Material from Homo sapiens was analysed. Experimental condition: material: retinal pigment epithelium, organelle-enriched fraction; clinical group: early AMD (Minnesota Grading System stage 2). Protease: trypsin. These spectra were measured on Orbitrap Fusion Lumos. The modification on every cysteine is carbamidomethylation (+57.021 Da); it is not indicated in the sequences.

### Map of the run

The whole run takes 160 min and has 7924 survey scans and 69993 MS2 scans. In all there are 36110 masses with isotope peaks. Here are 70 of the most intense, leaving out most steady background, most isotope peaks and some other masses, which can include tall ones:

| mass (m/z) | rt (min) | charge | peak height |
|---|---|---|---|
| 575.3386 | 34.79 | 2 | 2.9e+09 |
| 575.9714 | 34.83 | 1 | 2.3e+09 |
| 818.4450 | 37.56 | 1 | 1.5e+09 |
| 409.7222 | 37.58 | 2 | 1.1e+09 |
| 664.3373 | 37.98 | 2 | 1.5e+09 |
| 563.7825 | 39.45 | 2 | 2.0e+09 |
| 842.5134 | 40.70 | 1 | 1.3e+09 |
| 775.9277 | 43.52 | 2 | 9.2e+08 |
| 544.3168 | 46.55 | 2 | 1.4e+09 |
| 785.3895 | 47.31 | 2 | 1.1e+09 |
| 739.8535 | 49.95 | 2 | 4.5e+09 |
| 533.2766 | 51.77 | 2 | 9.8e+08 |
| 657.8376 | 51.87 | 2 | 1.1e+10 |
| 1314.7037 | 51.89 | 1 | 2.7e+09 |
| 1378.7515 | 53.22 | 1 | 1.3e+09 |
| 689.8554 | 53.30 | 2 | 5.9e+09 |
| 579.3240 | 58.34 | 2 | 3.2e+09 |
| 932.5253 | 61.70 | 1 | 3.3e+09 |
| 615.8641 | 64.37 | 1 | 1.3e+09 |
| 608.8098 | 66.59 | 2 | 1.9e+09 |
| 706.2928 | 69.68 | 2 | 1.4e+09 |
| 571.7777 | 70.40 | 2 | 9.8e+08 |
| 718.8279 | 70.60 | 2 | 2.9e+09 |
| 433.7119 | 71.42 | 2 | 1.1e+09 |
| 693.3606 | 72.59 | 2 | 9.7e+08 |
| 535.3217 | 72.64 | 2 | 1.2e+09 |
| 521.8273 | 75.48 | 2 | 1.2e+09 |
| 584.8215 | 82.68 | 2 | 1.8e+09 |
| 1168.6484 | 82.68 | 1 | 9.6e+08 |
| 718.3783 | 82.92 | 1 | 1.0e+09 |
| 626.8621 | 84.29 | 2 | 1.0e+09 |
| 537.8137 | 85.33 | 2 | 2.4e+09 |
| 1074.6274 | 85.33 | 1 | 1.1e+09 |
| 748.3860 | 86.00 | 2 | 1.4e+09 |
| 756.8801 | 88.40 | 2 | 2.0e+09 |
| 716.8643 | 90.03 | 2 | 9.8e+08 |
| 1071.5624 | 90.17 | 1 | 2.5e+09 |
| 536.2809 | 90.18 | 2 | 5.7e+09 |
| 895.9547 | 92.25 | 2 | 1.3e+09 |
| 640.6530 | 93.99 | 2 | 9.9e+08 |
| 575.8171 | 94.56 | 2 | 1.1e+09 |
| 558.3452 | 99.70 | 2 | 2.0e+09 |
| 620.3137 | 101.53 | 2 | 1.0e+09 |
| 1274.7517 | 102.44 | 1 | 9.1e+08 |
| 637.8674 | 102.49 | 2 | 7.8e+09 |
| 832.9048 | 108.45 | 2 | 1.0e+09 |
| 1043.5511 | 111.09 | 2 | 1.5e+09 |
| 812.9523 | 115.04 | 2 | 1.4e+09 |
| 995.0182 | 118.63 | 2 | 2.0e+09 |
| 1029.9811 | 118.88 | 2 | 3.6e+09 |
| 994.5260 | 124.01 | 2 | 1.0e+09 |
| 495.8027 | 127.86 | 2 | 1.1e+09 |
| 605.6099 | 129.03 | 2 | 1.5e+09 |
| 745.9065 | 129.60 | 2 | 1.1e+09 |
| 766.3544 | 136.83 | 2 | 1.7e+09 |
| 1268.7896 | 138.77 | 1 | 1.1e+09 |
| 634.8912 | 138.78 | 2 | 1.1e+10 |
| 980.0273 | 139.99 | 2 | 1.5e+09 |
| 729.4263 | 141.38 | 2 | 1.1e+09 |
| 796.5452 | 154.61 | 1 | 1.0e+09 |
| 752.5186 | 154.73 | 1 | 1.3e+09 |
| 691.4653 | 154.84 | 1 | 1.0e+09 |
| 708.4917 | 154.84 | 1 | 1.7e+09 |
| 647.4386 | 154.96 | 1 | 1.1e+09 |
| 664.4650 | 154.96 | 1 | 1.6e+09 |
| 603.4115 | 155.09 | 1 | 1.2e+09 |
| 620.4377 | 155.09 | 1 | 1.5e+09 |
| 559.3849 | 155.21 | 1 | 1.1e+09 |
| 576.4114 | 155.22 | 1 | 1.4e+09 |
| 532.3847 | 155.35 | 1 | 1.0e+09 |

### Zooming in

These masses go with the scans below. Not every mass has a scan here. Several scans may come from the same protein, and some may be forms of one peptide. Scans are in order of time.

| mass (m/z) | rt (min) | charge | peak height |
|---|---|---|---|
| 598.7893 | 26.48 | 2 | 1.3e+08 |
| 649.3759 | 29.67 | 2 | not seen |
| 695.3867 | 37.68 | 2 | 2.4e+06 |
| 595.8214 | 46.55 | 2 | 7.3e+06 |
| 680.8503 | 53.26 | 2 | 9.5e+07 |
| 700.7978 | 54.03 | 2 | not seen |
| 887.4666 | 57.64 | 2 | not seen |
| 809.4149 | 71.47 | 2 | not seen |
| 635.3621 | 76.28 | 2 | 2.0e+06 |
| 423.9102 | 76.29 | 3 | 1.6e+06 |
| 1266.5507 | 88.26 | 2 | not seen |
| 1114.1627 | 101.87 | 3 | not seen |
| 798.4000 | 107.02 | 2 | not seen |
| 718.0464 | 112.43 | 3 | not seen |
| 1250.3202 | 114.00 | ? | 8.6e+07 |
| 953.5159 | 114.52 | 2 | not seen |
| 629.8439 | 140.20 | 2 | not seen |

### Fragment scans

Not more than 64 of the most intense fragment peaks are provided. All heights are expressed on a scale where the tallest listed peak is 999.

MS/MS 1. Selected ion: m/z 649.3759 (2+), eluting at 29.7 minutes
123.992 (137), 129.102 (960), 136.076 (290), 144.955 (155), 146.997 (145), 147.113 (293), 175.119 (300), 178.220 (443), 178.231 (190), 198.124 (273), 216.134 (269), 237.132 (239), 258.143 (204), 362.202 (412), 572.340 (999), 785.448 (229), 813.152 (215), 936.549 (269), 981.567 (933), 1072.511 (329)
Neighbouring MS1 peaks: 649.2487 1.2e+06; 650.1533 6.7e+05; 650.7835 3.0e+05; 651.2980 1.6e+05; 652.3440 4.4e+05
Leading candidate: KSTPVNVPISQK [very strong]
From: Programmed cell death 6-interacting protein (PDCD6IP, Q8WUM4)
Labelled peaks:
123.992 137 ?
129.102 960 y1-H2O
136.076 290 ?
144.955 155 ?
146.997 145 ?
147.113 293 y1
175.119 300 ?
178.220 443 ?
178.231 190 ?
198.124 273 b2-H2O
216.134 269 b2
237.132 239 ?
258.143 204 y2-NH3
362.202 412 y3
572.340 999 y5
785.448 229 y7
813.152 215 ?
936.549 269 b9
981.567 933 y9
1072.511 329 ?

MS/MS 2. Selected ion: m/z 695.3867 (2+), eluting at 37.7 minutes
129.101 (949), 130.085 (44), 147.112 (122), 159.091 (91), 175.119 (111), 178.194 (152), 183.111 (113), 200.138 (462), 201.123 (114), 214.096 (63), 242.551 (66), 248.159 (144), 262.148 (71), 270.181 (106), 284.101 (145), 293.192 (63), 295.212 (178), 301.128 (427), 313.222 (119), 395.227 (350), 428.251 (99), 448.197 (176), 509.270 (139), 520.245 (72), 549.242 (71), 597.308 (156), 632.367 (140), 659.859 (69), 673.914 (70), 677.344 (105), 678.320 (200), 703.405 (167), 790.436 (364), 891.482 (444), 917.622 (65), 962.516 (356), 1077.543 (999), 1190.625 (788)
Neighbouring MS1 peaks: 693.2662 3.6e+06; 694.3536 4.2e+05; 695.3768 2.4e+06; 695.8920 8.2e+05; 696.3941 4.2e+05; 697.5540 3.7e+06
Leading candidate: AKIDATSASVLASR [very strong]
From: Protein disulfide-isomerase A4 (PDIA4, P13667)
Labelled peaks:
129.101 949 ?
130.085 44 ?
147.112 122 ?
159.091 91 ?
175.119 111 y1
178.194 152 ?
183.111 113 b2-NH3
200.138 462 b2
201.123 114 ?
214.096 63 ?
242.551 66 ?
248.159 144 ?
262.148 71 y2
270.181 106 ?
284.101 145 ?
293.192 63 ?
295.212 178 b3-H2O
301.128 427 ?
313.222 119 b3
395.227 350 ?
428.251 99 b4
448.197 176 ?
509.270 139 ?
520.245 72 ?
549.242 71 ?
597.308 156 ?
632.367 140 y6
659.859 69 y13^2+
673.914 70 ?
677.344 105 ?
678.320 200 ?
703.405 167 y7
790.436 364 y8
891.482 444 y9
917.622 65 ?
962.516 356 y10
1077.543 999 y11
1190.625 788 y12

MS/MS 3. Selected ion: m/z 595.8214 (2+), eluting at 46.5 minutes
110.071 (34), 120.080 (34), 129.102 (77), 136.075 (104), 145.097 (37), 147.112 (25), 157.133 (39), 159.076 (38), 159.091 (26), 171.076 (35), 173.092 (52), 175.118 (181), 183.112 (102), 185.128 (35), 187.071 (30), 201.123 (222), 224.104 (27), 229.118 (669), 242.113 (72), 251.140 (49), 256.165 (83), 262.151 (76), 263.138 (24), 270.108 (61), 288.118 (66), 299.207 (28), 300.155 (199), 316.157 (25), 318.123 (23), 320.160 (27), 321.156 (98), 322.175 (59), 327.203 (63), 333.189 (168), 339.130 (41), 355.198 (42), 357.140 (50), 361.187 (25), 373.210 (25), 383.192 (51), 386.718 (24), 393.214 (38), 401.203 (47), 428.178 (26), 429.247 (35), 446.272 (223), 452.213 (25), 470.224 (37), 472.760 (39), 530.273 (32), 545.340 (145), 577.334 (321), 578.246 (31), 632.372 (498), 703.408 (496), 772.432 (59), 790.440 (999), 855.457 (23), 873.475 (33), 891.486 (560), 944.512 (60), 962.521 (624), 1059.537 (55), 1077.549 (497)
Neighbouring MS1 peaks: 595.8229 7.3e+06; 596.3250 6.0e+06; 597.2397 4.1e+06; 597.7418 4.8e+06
Relative to scan 2, the neutral mass is about 199.13 Da lighter. The peaks in common include that scan's y1, y2, y6, y7, y8, y9, y10 and y11. Moved by the same mass: scan 2's b4 to 229.118 (b2 here).
Leading candidate: IDATSASVLASR [very strong]
From: Protein disulfide-isomerase A4 (PDIA4, P13667)
Labelled peaks:
110.071 34 ?
120.080 34 ?
129.102 77 ?
136.075 104 ?
145.097 37 internal-AT-CO
147.112 25 ?
157.133 39 internal-LA-CO
159.076 38 internal-SA
159.091 26 ?
171.076 35 ?
173.092 52 internal-AT
175.118 181 y1
183.112 102 ?
185.128 35 internal-LA
187.071 30 internal-DA
201.123 222 a2
224.104 27 ?
229.118 669 b2
242.113 72 ?
251.140 49 ?
256.165 83 ?
262.151 76 y2
263.138 24 ?
270.108 61 internal-DAT-H2O
288.118 66 internal-DAT
299.207 28 ?
300.155 199 b3
316.157 25 ?
318.123 23 ?
320.160 27 ?
321.156 98 ?
322.175 59 ?
327.203 63 ?
333.189 168 y3
339.130 41 ?
355.198 42 ?
357.140 50 ?
361.187 25 ?
373.210 25 a4
383.192 51 b4-H2O
386.718 24 y8-H2O^2+
393.214 38 ?
401.203 47 b4
428.178 26 ?
429.247 35 y4-NH3
446.272 223 y4
452.213 25 ?
470.224 37 b5-H2O
472.760 39 y10-H2O^2+
530.273 32 y11-H2O^2+
545.340 145 y5
577.334 321 ?
578.246 31 ?
632.372 498 y6
703.408 496 y7
772.432 59 y8-H2O
790.440 999 y8
855.457 23 ?
873.475 33 y9-H2O
891.486 560 y9
944.512 60 y10-H2O
962.521 624 y10
1059.537 55 y11-H2O
1077.549 497 y11

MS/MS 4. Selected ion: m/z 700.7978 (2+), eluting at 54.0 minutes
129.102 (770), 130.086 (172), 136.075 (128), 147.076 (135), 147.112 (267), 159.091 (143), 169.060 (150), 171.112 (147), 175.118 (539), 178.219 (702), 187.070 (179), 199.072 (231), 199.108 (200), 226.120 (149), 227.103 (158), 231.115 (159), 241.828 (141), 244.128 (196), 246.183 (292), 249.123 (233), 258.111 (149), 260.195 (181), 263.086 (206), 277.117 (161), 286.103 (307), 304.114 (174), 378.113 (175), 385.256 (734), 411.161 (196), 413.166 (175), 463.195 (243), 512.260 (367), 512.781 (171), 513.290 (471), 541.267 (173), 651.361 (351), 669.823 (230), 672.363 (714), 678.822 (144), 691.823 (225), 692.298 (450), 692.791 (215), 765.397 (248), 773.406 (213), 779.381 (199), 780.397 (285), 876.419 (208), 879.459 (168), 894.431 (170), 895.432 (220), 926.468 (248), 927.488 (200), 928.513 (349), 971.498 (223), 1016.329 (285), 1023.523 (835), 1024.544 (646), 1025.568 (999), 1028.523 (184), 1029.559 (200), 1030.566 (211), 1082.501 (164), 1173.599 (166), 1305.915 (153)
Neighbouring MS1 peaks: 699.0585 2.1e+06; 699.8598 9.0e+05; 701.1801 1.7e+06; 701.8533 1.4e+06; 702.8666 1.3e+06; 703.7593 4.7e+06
Leading candidate: no peptide assigned

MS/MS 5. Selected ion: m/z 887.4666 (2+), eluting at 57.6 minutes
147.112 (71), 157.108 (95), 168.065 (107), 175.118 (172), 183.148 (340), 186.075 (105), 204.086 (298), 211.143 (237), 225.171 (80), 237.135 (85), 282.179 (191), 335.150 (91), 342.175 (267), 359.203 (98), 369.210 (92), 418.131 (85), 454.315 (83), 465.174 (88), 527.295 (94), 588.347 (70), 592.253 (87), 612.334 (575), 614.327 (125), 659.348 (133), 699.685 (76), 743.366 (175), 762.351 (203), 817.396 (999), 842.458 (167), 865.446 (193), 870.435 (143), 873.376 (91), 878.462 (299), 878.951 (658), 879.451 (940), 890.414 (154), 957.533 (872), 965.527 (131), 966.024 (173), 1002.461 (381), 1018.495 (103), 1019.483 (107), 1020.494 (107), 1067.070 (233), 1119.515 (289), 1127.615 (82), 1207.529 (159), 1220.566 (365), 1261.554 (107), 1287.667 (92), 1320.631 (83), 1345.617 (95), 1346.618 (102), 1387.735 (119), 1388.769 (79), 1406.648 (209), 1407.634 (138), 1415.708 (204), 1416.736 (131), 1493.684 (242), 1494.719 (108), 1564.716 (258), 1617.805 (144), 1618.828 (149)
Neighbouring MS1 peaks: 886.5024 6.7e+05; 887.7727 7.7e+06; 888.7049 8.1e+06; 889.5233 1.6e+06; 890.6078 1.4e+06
Leading candidate: RLLALTSSDLGCQPSR [strong]
From: Transmembrane protein 192 (TMEM192, Q8IY95)
Labelled peaks:
147.112 71 ?
157.108 95 y1-H2O
168.065 107 ?
175.118 172 y1
183.148 340 ?
186.075 105 ?
204.086 298 ?
211.143 237 ?
225.171 80 ?
237.135 85 ?
282.179 191 ?
335.150 91 ?
342.175 267 y3-NH3
359.203 98 y3
369.210 92 ?
418.131 85 ?
454.315 83 b4
465.174 88 ?
527.295 94 b10-NH3^2+
588.347 70 ?
592.253 87 ?
612.334 575 ?
614.327 125 ?
659.348 133 ?
699.685 76 ?
743.366 175 ?
762.351 203 ?
817.396 999 y7
842.458 167 ?
865.446 193 ?
870.435 143 ?
873.376 91 ?
878.462 299 precursor-H2O^2+
878.951 658 precursor-NH3^2+
879.451 940 precursor-NH3^2+ isotope
890.414 154 ?
957.533 872 b9
965.527 131 ?
966.024 173 ?
1002.461 381 ?
1018.495 103 ?
1019.483 107 ?
1020.494 107 ?
1067.070 233 ?
1119.515 289 ?
1127.615 82 ?
1207.529 159 y11
1220.566 365 ?
1261.554 107 ?
1287.667 92 b12
1320.631 83 y12
1345.617 95 ?
1346.618 102 ?
1387.735 119 a13
1388.769 79 ?
1406.648 209 ?
1407.634 138 ?
1415.708 204 b13
1416.736 131 ?
1493.684 242 ?
1494.719 108 ?
1564.716 258 ?
1617.805 144 y15
1618.828 149 ?

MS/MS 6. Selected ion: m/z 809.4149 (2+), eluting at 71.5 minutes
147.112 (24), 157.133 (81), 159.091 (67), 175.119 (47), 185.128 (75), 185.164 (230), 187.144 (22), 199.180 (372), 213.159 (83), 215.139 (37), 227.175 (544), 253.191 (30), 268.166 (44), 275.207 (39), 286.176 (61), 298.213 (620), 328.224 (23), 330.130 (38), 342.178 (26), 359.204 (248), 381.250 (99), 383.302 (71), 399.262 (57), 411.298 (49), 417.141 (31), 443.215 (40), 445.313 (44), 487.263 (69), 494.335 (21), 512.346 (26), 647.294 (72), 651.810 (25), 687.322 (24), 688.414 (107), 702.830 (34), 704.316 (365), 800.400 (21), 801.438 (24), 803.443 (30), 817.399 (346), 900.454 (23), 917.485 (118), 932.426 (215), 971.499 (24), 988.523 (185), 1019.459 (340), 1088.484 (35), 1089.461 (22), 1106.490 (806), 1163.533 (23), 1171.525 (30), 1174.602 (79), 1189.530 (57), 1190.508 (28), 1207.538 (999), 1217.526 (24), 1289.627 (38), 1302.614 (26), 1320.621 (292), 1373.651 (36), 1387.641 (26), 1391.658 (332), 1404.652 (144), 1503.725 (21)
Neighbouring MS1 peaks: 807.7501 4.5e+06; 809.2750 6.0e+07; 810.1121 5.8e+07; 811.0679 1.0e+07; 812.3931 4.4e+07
Compared with scan 5, the neutral mass is about 156.10 Da lighter. Recurring here: scan 5's y1, y3, y7, y11 and y12. Moved by the same mass: scan 5's b4 to 298.213 (b3 here), b9 to 801.438 (b8 here).
Leading candidate: LLALTSSDLGCQPSR [very strong]
From: Transmembrane protein 192 (TMEM192, Q8IY95)
Labelled peaks:
147.112 24 ?
157.133 81 internal-LA-CO
159.091 67 ?
175.119 47 y1
185.128 75 internal-LA
185.164 230 ?
187.144 22 internal-LT-CO
199.180 372 a2
213.159 83 ?
215.139 37 internal-LT
227.175 544 b2
253.191 30 ?
268.166 44 internal-ALT-H2O
275.207 39 ?
286.176 61 internal-ALT
298.213 620 b3
328.224 23 ?
330.130 38 ?
342.178 26 y3-NH3
359.204 248 y3
381.250 99 ?
383.302 71 a4
399.262 57 internal-LALT
411.298 49 b4
417.141 31 ?
443.215 40 ?
445.313 44 ?
487.263 69 y4
494.335 21 b5-H2O
512.346 26 b5
647.294 72 y5
651.810 25 y12-H2O^2+
687.322 24 y13-H2O^2+
688.414 107 ?
702.830 34 ?
704.316 365 y6
800.400 21 ?
801.438 24 b8
803.443 30 ?
817.399 346 y7
900.454 23 ?
917.485 118 ?
932.426 215 y8
971.499 24 ?
988.523 185 ?
1019.459 340 y9
1088.484 35 y10-H2O
1089.461 22 y10-NH3
1106.490 806 y10
1163.533 23 ?
1171.525 30 ?
1174.602 79 ?
1189.530 57 y11-H2O
1190.508 28 y11-NH3
1207.538 999 y11
1217.526 24 ?
1289.627 38 ?
1302.614 26 y12-H2O
1320.621 292 y12
1373.651 36 y13-H2O
1387.641 26 ?
1391.658 332 y13
1404.652 144 ?
1503.725 21 ?
Probably mixed in: IVDDWANDGWGLKK (2+), giving 147.112 y1, 213.159 b2, 275.207 y2, 443.215 b4, 445.313 y4, 688.414 y6, 803.443 y7, 917.485 y8, 988.523 y9, 1174.602 y10, 1289.627 y11, 1404.652 y12, 1503.725 y13

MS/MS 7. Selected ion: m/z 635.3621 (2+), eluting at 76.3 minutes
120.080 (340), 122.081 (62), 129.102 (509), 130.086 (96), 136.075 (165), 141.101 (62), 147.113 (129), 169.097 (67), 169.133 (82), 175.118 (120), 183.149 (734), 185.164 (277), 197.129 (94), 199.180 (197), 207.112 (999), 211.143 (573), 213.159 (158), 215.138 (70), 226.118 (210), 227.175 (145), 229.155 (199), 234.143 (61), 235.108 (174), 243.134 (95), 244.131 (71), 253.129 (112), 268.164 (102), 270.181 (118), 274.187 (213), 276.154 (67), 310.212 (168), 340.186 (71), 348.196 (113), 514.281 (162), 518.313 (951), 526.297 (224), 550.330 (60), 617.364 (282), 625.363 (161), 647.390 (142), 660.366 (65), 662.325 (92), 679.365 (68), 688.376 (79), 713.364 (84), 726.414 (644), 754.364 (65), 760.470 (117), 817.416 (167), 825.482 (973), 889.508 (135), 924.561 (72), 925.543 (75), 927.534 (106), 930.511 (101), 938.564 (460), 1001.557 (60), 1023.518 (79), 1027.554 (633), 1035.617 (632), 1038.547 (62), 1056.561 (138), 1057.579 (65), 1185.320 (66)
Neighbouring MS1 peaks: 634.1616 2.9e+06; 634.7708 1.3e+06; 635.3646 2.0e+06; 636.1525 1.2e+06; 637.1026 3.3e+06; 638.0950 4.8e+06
Leading candidate: SFPLVTVHLEK [very strong]
From: Leucine-rich PPR motif-containing protein, mitochondrial (LRPPRC, P42704)
Labelled peaks:
120.080 340 imm(F)
122.081 62 ?
129.102 509 y1-H2O
130.086 96 y1-NH3
136.075 165 ?
141.101 62 ?
147.113 129 y1
169.097 67 ?
169.133 82 ?
175.118 120 ?
183.149 734 internal-PL-CO
185.164 277 internal-LV-CO
197.129 94 ?
199.180 197 ?
207.112 999 a2
211.143 573 internal-PL
213.159 158 internal-LV
215.138 70 internal-LE-CO
226.118 210 ?
227.175 145 ?
229.155 199 ?
234.143 61 ?
235.108 174 b2
243.134 95 internal-LE
244.131 71 ?
253.129 112 ?
268.164 102 ?
270.181 118 ?
274.187 213 ?
276.154 67 y2
310.212 168 internal-PLV
340.186 71 ?
348.196 113 ?
514.281 162 ?
518.313 951 y9^2+
526.297 224 y4
550.330 60 ?
617.364 282 ?
625.363 161 y5
647.390 142 internal-PLVTVH
660.366 65 ?
662.325 92 ?
679.365 68 ?
688.376 79 ?
713.364 84 ?
726.414 644 y6
754.364 65 ?
760.470 117 ?
817.416 167 ?
825.482 973 y7
889.508 135 ?
924.561 72 ?
925.543 75 ?
927.534 106 ?
930.511 101 ?
938.564 460 y8
1001.557 60 ?
1023.518 79 ?
1027.554 633 ?
1035.617 632 y9
1038.547 62 ?
1056.561 138 ?
1057.579 65 ?
1185.320 66 ?

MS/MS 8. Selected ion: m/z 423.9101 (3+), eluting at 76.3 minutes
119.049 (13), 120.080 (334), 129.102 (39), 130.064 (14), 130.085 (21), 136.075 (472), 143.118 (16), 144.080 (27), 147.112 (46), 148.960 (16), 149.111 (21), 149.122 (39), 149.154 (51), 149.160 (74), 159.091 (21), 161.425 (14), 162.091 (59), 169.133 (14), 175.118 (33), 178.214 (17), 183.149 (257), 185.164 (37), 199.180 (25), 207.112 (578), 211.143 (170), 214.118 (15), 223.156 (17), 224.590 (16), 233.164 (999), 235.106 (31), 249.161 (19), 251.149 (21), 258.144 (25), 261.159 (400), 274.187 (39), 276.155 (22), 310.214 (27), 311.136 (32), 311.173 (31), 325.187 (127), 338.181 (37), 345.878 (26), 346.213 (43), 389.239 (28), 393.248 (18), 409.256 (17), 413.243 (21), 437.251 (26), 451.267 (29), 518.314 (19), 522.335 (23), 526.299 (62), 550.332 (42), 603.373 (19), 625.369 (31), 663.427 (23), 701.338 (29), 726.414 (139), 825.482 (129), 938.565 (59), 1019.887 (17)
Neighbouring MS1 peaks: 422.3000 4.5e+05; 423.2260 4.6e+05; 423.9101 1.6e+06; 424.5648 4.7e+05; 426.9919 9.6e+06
The same neutral mass as scan 7, in a different charge state and at about the same time. Recurring here: that scan's y1, y2, y4, y5, y6, y7, y8 and y9^2+.
Leading candidate: SFPLVTVHLEK [very strong]
From: Leucine-rich PPR motif-containing protein, mitochondrial (LRPPRC, P42704)
Labelled peaks:
119.049 13 ?
120.080 334 imm(F)
129.102 39 y1-H2O
130.064 14 ?
130.085 21 y1-NH3
136.075 472 ?
143.118 16 ?
144.080 27 ?
147.112 46 y1
148.960 16 ?
149.111 21 ?
149.122 39 ?
149.154 51 ?
149.160 74 ?
159.091 21 ?
161.425 14 ?
162.091 59 ?
169.133 14 ?
175.118 33 ?
178.214 17 ?
183.149 257 ?
185.164 37 ?
199.180 25 ?
207.112 578 a2
211.143 170 ?
214.118 15 ?
223.156 17 ?
224.590 16 ?
233.164 999 ?
235.106 31 b2
249.161 19 ?
251.149 21 ?
258.144 25 y2-H2O
261.159 400 ?
274.187 39 ?
276.155 22 y2
310.214 27 internal-PLV
311.136 32 ?
311.173 31 ?
325.187 127 ?
338.181 37 internal-TVH
345.878 26 y9^3+
346.213 43 ?
389.239 28 y3
393.248 18 ?
409.256 17 ?
413.243 21 y7^2+
437.251 26 internal-VTVH
451.267 29 internal-TVHL
518.314 19 y9^2+
522.335 23 ?
526.299 62 y4
550.332 42 ?
603.373 19 ?
625.369 31 y5
663.427 23 ?
701.338 29 ?
726.414 139 y6
825.482 129 y7
938.565 59 y8
1019.887 17 ?

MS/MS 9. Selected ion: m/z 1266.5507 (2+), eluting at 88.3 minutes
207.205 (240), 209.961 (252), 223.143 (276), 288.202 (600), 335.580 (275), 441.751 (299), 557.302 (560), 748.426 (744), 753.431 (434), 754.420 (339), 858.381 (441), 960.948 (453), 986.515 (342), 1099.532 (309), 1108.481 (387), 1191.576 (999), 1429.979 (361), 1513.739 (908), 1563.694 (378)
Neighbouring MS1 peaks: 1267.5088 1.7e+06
Leading candidate: DGM[+15.9949]EYPFIGEGEPHVDGEPGDLR [strong]
From: DnaJ homolog subfamily B member 11 (DNAJB11, Q9UBS4)
Labelled peaks:
207.205 240 ?
209.961 252 ?
223.143 276 ?
288.202 600 y2
335.580 275 ?
441.751 299 ?
557.302 560 y5
748.426 744 ?
753.431 434 ?
754.420 339 ?
858.381 441 y8
960.948 453 y18^2+
986.515 342 ?
1099.532 309 ?
1108.481 387 ?
1191.576 999 y11
1429.979 361 ?
1513.739 908 ?
1563.694 378 y15

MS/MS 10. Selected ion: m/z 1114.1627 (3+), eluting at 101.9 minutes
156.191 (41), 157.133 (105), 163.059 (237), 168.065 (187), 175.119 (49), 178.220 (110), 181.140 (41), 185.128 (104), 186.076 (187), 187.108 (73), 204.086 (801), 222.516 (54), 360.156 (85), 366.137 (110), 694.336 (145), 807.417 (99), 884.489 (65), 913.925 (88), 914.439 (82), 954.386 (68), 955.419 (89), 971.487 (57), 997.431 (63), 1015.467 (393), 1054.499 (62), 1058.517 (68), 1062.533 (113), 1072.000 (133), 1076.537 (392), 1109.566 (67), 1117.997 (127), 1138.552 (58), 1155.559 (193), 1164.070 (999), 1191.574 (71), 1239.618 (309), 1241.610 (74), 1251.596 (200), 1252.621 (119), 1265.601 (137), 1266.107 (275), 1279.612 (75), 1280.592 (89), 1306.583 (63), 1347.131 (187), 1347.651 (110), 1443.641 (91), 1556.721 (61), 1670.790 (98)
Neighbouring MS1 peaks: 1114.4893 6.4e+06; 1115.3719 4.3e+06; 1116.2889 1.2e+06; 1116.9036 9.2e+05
Leading candidate: ALLPFDNLHDDPCLLTN[+1216.4229]R [strong]
From: Myeloperoxidase (MPO, P05164) (or a close relative)
Labelled peaks:
156.191 41 ?
157.133 105 a2
163.059 237 ?
168.065 187 HexNAc-2H2O
175.119 49 y1
178.220 110 ?
181.140 41 ?
185.128 104 b2
186.076 187 HexNAc-H2O
187.108 73 ?
204.086 801 HexNAc
222.516 54 ?
360.156 85 internal-PFD
366.137 110 HexHexNAc
694.336 145 ?
807.417 99 ?
884.489 65 b8
913.925 88 y15^2+
914.439 82 ?
954.386 68 ?
955.419 89 ?
971.487 57 ?
997.431 63 ?
1015.467 393 ?
1054.499 62 ?
1058.517 68 ?
1062.533 113 Y0^2+
1072.000 133 ?
1076.537 392 ?
1109.566 67 ?
1117.997 127 ?
1138.552 58 ?
1155.559 193 ?
1164.070 999 Y1^2+
1191.574 71 ?
1239.618 309 ?
1241.610 74 ?
1251.596 200 b11
1252.621 119 ?
1265.601 137 Y2^2+
1266.107 275 Y2^2+ isotope
1279.612 75 ?
1280.592 89 ?
1306.583 63 ?
1347.131 187 ?
1347.651 110 ?
1443.641 91 ?
1556.721 61 ?
1670.790 98 ?

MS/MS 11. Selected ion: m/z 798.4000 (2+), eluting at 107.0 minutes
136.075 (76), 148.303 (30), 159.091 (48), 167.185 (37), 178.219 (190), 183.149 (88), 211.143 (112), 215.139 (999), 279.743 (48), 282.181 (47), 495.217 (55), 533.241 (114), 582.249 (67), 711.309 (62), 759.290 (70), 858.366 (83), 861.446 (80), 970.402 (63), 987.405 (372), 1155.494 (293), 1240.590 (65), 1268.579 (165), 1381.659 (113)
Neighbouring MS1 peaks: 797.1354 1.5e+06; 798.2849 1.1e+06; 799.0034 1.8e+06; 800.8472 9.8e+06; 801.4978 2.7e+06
Leading candidate: VEHESFEEPALIPV [very strong]
From: Nectin-2 (NECTIN2, Q92692)
Labelled peaks:
136.075 76 ?
148.303 30 ?
159.091 48 ?
167.185 37 ?
178.219 190 ?
183.149 88 internal-IP-CO
211.143 112 internal-IP
215.139 999 y2
279.743 48 ?
282.181 47 internal-PAL
495.217 55 b4
533.241 114 ?
582.249 67 b5
711.309 62 b6-H2O
759.290 70 ?
858.366 83 b7
861.446 80 ?
970.402 63 ?
987.405 372 b8
1155.494 293 b10
1240.590 65 a11
1268.579 165 b11
1381.659 113 b12

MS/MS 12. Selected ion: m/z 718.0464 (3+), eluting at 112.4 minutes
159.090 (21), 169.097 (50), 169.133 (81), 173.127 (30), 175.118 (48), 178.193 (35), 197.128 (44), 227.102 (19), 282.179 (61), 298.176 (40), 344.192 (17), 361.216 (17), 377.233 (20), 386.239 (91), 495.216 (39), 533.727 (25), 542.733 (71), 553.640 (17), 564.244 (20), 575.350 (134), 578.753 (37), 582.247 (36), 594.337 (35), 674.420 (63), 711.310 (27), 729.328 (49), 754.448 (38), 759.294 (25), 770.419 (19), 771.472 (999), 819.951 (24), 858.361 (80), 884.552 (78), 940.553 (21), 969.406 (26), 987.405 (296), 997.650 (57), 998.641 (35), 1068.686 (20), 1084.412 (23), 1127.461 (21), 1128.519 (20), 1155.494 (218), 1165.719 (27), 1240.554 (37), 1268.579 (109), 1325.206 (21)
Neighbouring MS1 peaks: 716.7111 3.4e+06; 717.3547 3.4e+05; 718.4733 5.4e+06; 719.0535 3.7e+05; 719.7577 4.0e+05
Against scan 11, the neutral mass is about 556.33 Da heavier. Shared peaks include that scan's b4, b5, b7, b8, b10 and b11. Moved by the same mass: scan 11's y2 to 771.472 (y7 here).
Leading candidate: VEHESFEEPALIPVTLSVR [very strong]
From: Nectin-2 (NECTIN2, Q92692)
Labelled peaks:
159.090 21 ?
169.097 50 internal-PA
169.133 81 internal-PV-CO
173.127 30 ?
175.118 48 y1
178.193 35 ?
197.128 44 internal-PV
227.102 19 internal-EP
282.179 61 internal-PAL
298.176 40 internal-PVT
344.192 17 y3-NH3
361.216 17 y3
377.233 20 y7-H2O^2+
386.239 91 y7^2+
495.216 39 b4
533.727 25 b9-H2O^2+
542.733 71 b9^2+
553.640 17 ?
564.244 20 b5-H2O
575.350 134 y5
578.753 37 ?
582.247 36 b5
594.337 35 ?
674.420 63 y6
711.310 27 b6-H2O
729.328 49 b6
754.448 38 y7-NH3
759.294 25 ?
770.419 19 ?
771.472 999 y7
819.951 24 ?
858.361 80 b7
884.552 78 y8
940.553 21 ?
969.406 26 b8-H2O
987.405 296 b8
997.650 57 y9
998.641 35 ?
1068.686 20 y10
1084.412 23 ?
1127.461 21 ?
1128.519 20 ?
1155.494 218 b10
1165.719 27 y11
1240.554 37 ?
1268.579 109 b11
1325.206 21 ?

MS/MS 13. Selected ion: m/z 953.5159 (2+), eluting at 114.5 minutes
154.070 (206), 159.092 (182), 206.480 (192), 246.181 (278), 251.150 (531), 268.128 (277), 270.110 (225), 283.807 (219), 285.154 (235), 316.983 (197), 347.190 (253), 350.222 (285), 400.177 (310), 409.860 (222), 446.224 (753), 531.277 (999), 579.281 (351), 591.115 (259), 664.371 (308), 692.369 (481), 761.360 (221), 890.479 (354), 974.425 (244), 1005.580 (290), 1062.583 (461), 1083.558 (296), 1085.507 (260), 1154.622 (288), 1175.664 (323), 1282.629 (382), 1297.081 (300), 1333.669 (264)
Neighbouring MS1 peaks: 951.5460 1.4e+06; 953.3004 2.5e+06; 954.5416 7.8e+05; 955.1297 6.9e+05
Leading candidate: QLHEAIVTLGLAEPSTNI [strong]
From: Leucine-rich PPR motif-containing protein, mitochondrial (LRPPRC, P42704)
Labelled peaks:
154.070 206 ?
159.092 182 ?
206.480 192 ?
246.181 278 ?
251.150 531 ?
268.128 277 ?
270.110 225 ?
283.807 219 ?
285.154 235 ?
316.983 197 ?
347.190 253 y3
350.222 285 ?
400.177 310 internal-PSTN
409.860 222 ?
446.224 753 ?
531.277 999 y5
579.281 351 b5
591.115 259 ?
664.371 308 a6
692.369 481 b6
761.360 221 ?
890.479 354 ?
974.425 244 ?
1005.580 290 b9
1062.583 461 b10
1083.558 296 ?
1085.507 260 ?
1154.622 288 ?
1175.664 323 b11
1282.629 382 ?
1297.081 300 ?
1333.669 264 ?

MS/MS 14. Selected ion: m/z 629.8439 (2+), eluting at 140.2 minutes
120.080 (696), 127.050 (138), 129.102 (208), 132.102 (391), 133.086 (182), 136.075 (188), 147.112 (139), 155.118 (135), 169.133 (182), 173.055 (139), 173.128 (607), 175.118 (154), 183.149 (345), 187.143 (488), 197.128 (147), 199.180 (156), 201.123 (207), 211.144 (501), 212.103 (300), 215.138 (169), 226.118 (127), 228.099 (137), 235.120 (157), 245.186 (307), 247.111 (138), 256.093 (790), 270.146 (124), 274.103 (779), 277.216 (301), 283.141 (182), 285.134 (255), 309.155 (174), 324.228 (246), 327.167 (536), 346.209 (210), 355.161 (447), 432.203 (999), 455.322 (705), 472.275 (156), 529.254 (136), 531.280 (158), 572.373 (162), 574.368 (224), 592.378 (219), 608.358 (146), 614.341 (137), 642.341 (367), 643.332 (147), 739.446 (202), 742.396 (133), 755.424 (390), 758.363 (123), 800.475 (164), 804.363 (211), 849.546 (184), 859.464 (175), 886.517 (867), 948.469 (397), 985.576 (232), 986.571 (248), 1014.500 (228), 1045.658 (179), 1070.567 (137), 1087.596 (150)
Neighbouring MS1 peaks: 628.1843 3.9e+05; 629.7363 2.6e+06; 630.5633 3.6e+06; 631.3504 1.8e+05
Leading candidate: GDTVFFHPLLI [very strong]
From: Phytanoyl-CoA dioxygenase, peroxisomal (PHYH, O14832)
Labelled peaks:
120.080 696 imm(F)
127.050 138 ?
129.102 208 ?
132.102 391 y1
133.086 182 ?
136.075 188 ?
147.112 139 ?
155.118 135 ?
169.133 182 ?
173.055 139 b2
173.128 607 ?
175.118 154 ?
183.149 345 ?
187.143 488 ?
197.128 147 ?
199.180 156 ?
201.123 207 ?
211.144 501 ?
212.103 300 ?
215.138 169 ?
226.118 127 ?
228.099 137 ?
235.120 157 ?
245.186 307 y2
247.111 138 ?
256.093 790 b3-H2O
270.146 124 ?
274.103 779 b3
277.216 301 ?
283.141 182 ?
285.134 255 ?
309.155 174 ?
324.228 246 internal-PLL
327.167 536 ?
346.209 210 ?
355.161 447 b4-H2O
432.203 999 internal-FFH
455.322 705 y4
472.275 156 ?
529.254 136 internal-FFHP
531.280 158 ?
572.373 162 ?
574.368 224 ?
592.378 219 y5
608.358 146 ?
614.341 137 ?
642.341 367 ?
643.332 147 ?
739.446 202 y6
742.396 133 ?
755.424 390 ?
758.363 123 ?
800.475 164 ?
804.363 211 b7
849.546 184 ?
859.464 175 ?
886.517 867 y7
948.469 397 ?
985.576 232 y8
986.571 248 ?
1014.500 228 b9
1045.658 179 ?
1070.567 137 ?
1087.596 150 ?

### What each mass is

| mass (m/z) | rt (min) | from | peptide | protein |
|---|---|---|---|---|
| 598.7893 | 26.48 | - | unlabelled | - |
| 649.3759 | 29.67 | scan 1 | KSTPVNVPISQK | PDCD6IP |
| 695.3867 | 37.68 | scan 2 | AKIDATSASVLASR | PDIA4 |
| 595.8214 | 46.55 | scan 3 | IDATSASVLASR | PDIA4 |
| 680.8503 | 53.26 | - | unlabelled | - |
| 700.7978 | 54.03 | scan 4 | unlabelled | - |
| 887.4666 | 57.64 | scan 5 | RLLALTSSDLGCQPSR | TMEM192 |
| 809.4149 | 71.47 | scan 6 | LLALTSSDLGCQPSR | TMEM192 |
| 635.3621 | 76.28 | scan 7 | SFPLVTVHLEK | LRPPRC |
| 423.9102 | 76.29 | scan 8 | SFPLVTVHLEK | LRPPRC |
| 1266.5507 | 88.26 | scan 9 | DGM[+15.9949]EYPFIGEGEPHVDGEPGDLR | DNAJB11 |
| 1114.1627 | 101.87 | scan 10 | ALLPFDNLHDDPCLLTN[+1216.4229]R | MPO (or a close relative) |
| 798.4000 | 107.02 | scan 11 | VEHESFEEPALIPV | NECTIN2 |
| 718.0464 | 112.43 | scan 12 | VEHESFEEPALIPVTLSVR | NECTIN2 |
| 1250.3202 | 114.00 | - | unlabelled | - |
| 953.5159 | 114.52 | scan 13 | QLHEAIVTLGLAEPSTNI | LRPPRC |
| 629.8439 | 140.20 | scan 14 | GDTVFFHPLLI | PHYH |

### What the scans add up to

- Scans 2 and 3: 2 peptides of Protein disulfide-isomerase A4 (PDIA4, P13667). These scans cover residues 118-131 of its 645 residues.
- Scans 5 and 6: 2 peptides of Transmembrane protein 192 (TMEM192, Q8IY95). These scans cover residues 255-270 of its 271 residues.
- Scans 7, 8 and 13: 2 peptides of Leucine-rich PPR motif-containing protein, mitochondrial (LRPPRC, P42704). These scans cover residues 807-835 of its 1394 residues.
- Scans 11 and 12: 2 peptides of Nectin-2 (NECTIN2, Q92692). These scans cover residues 240-258 of its 538 residues.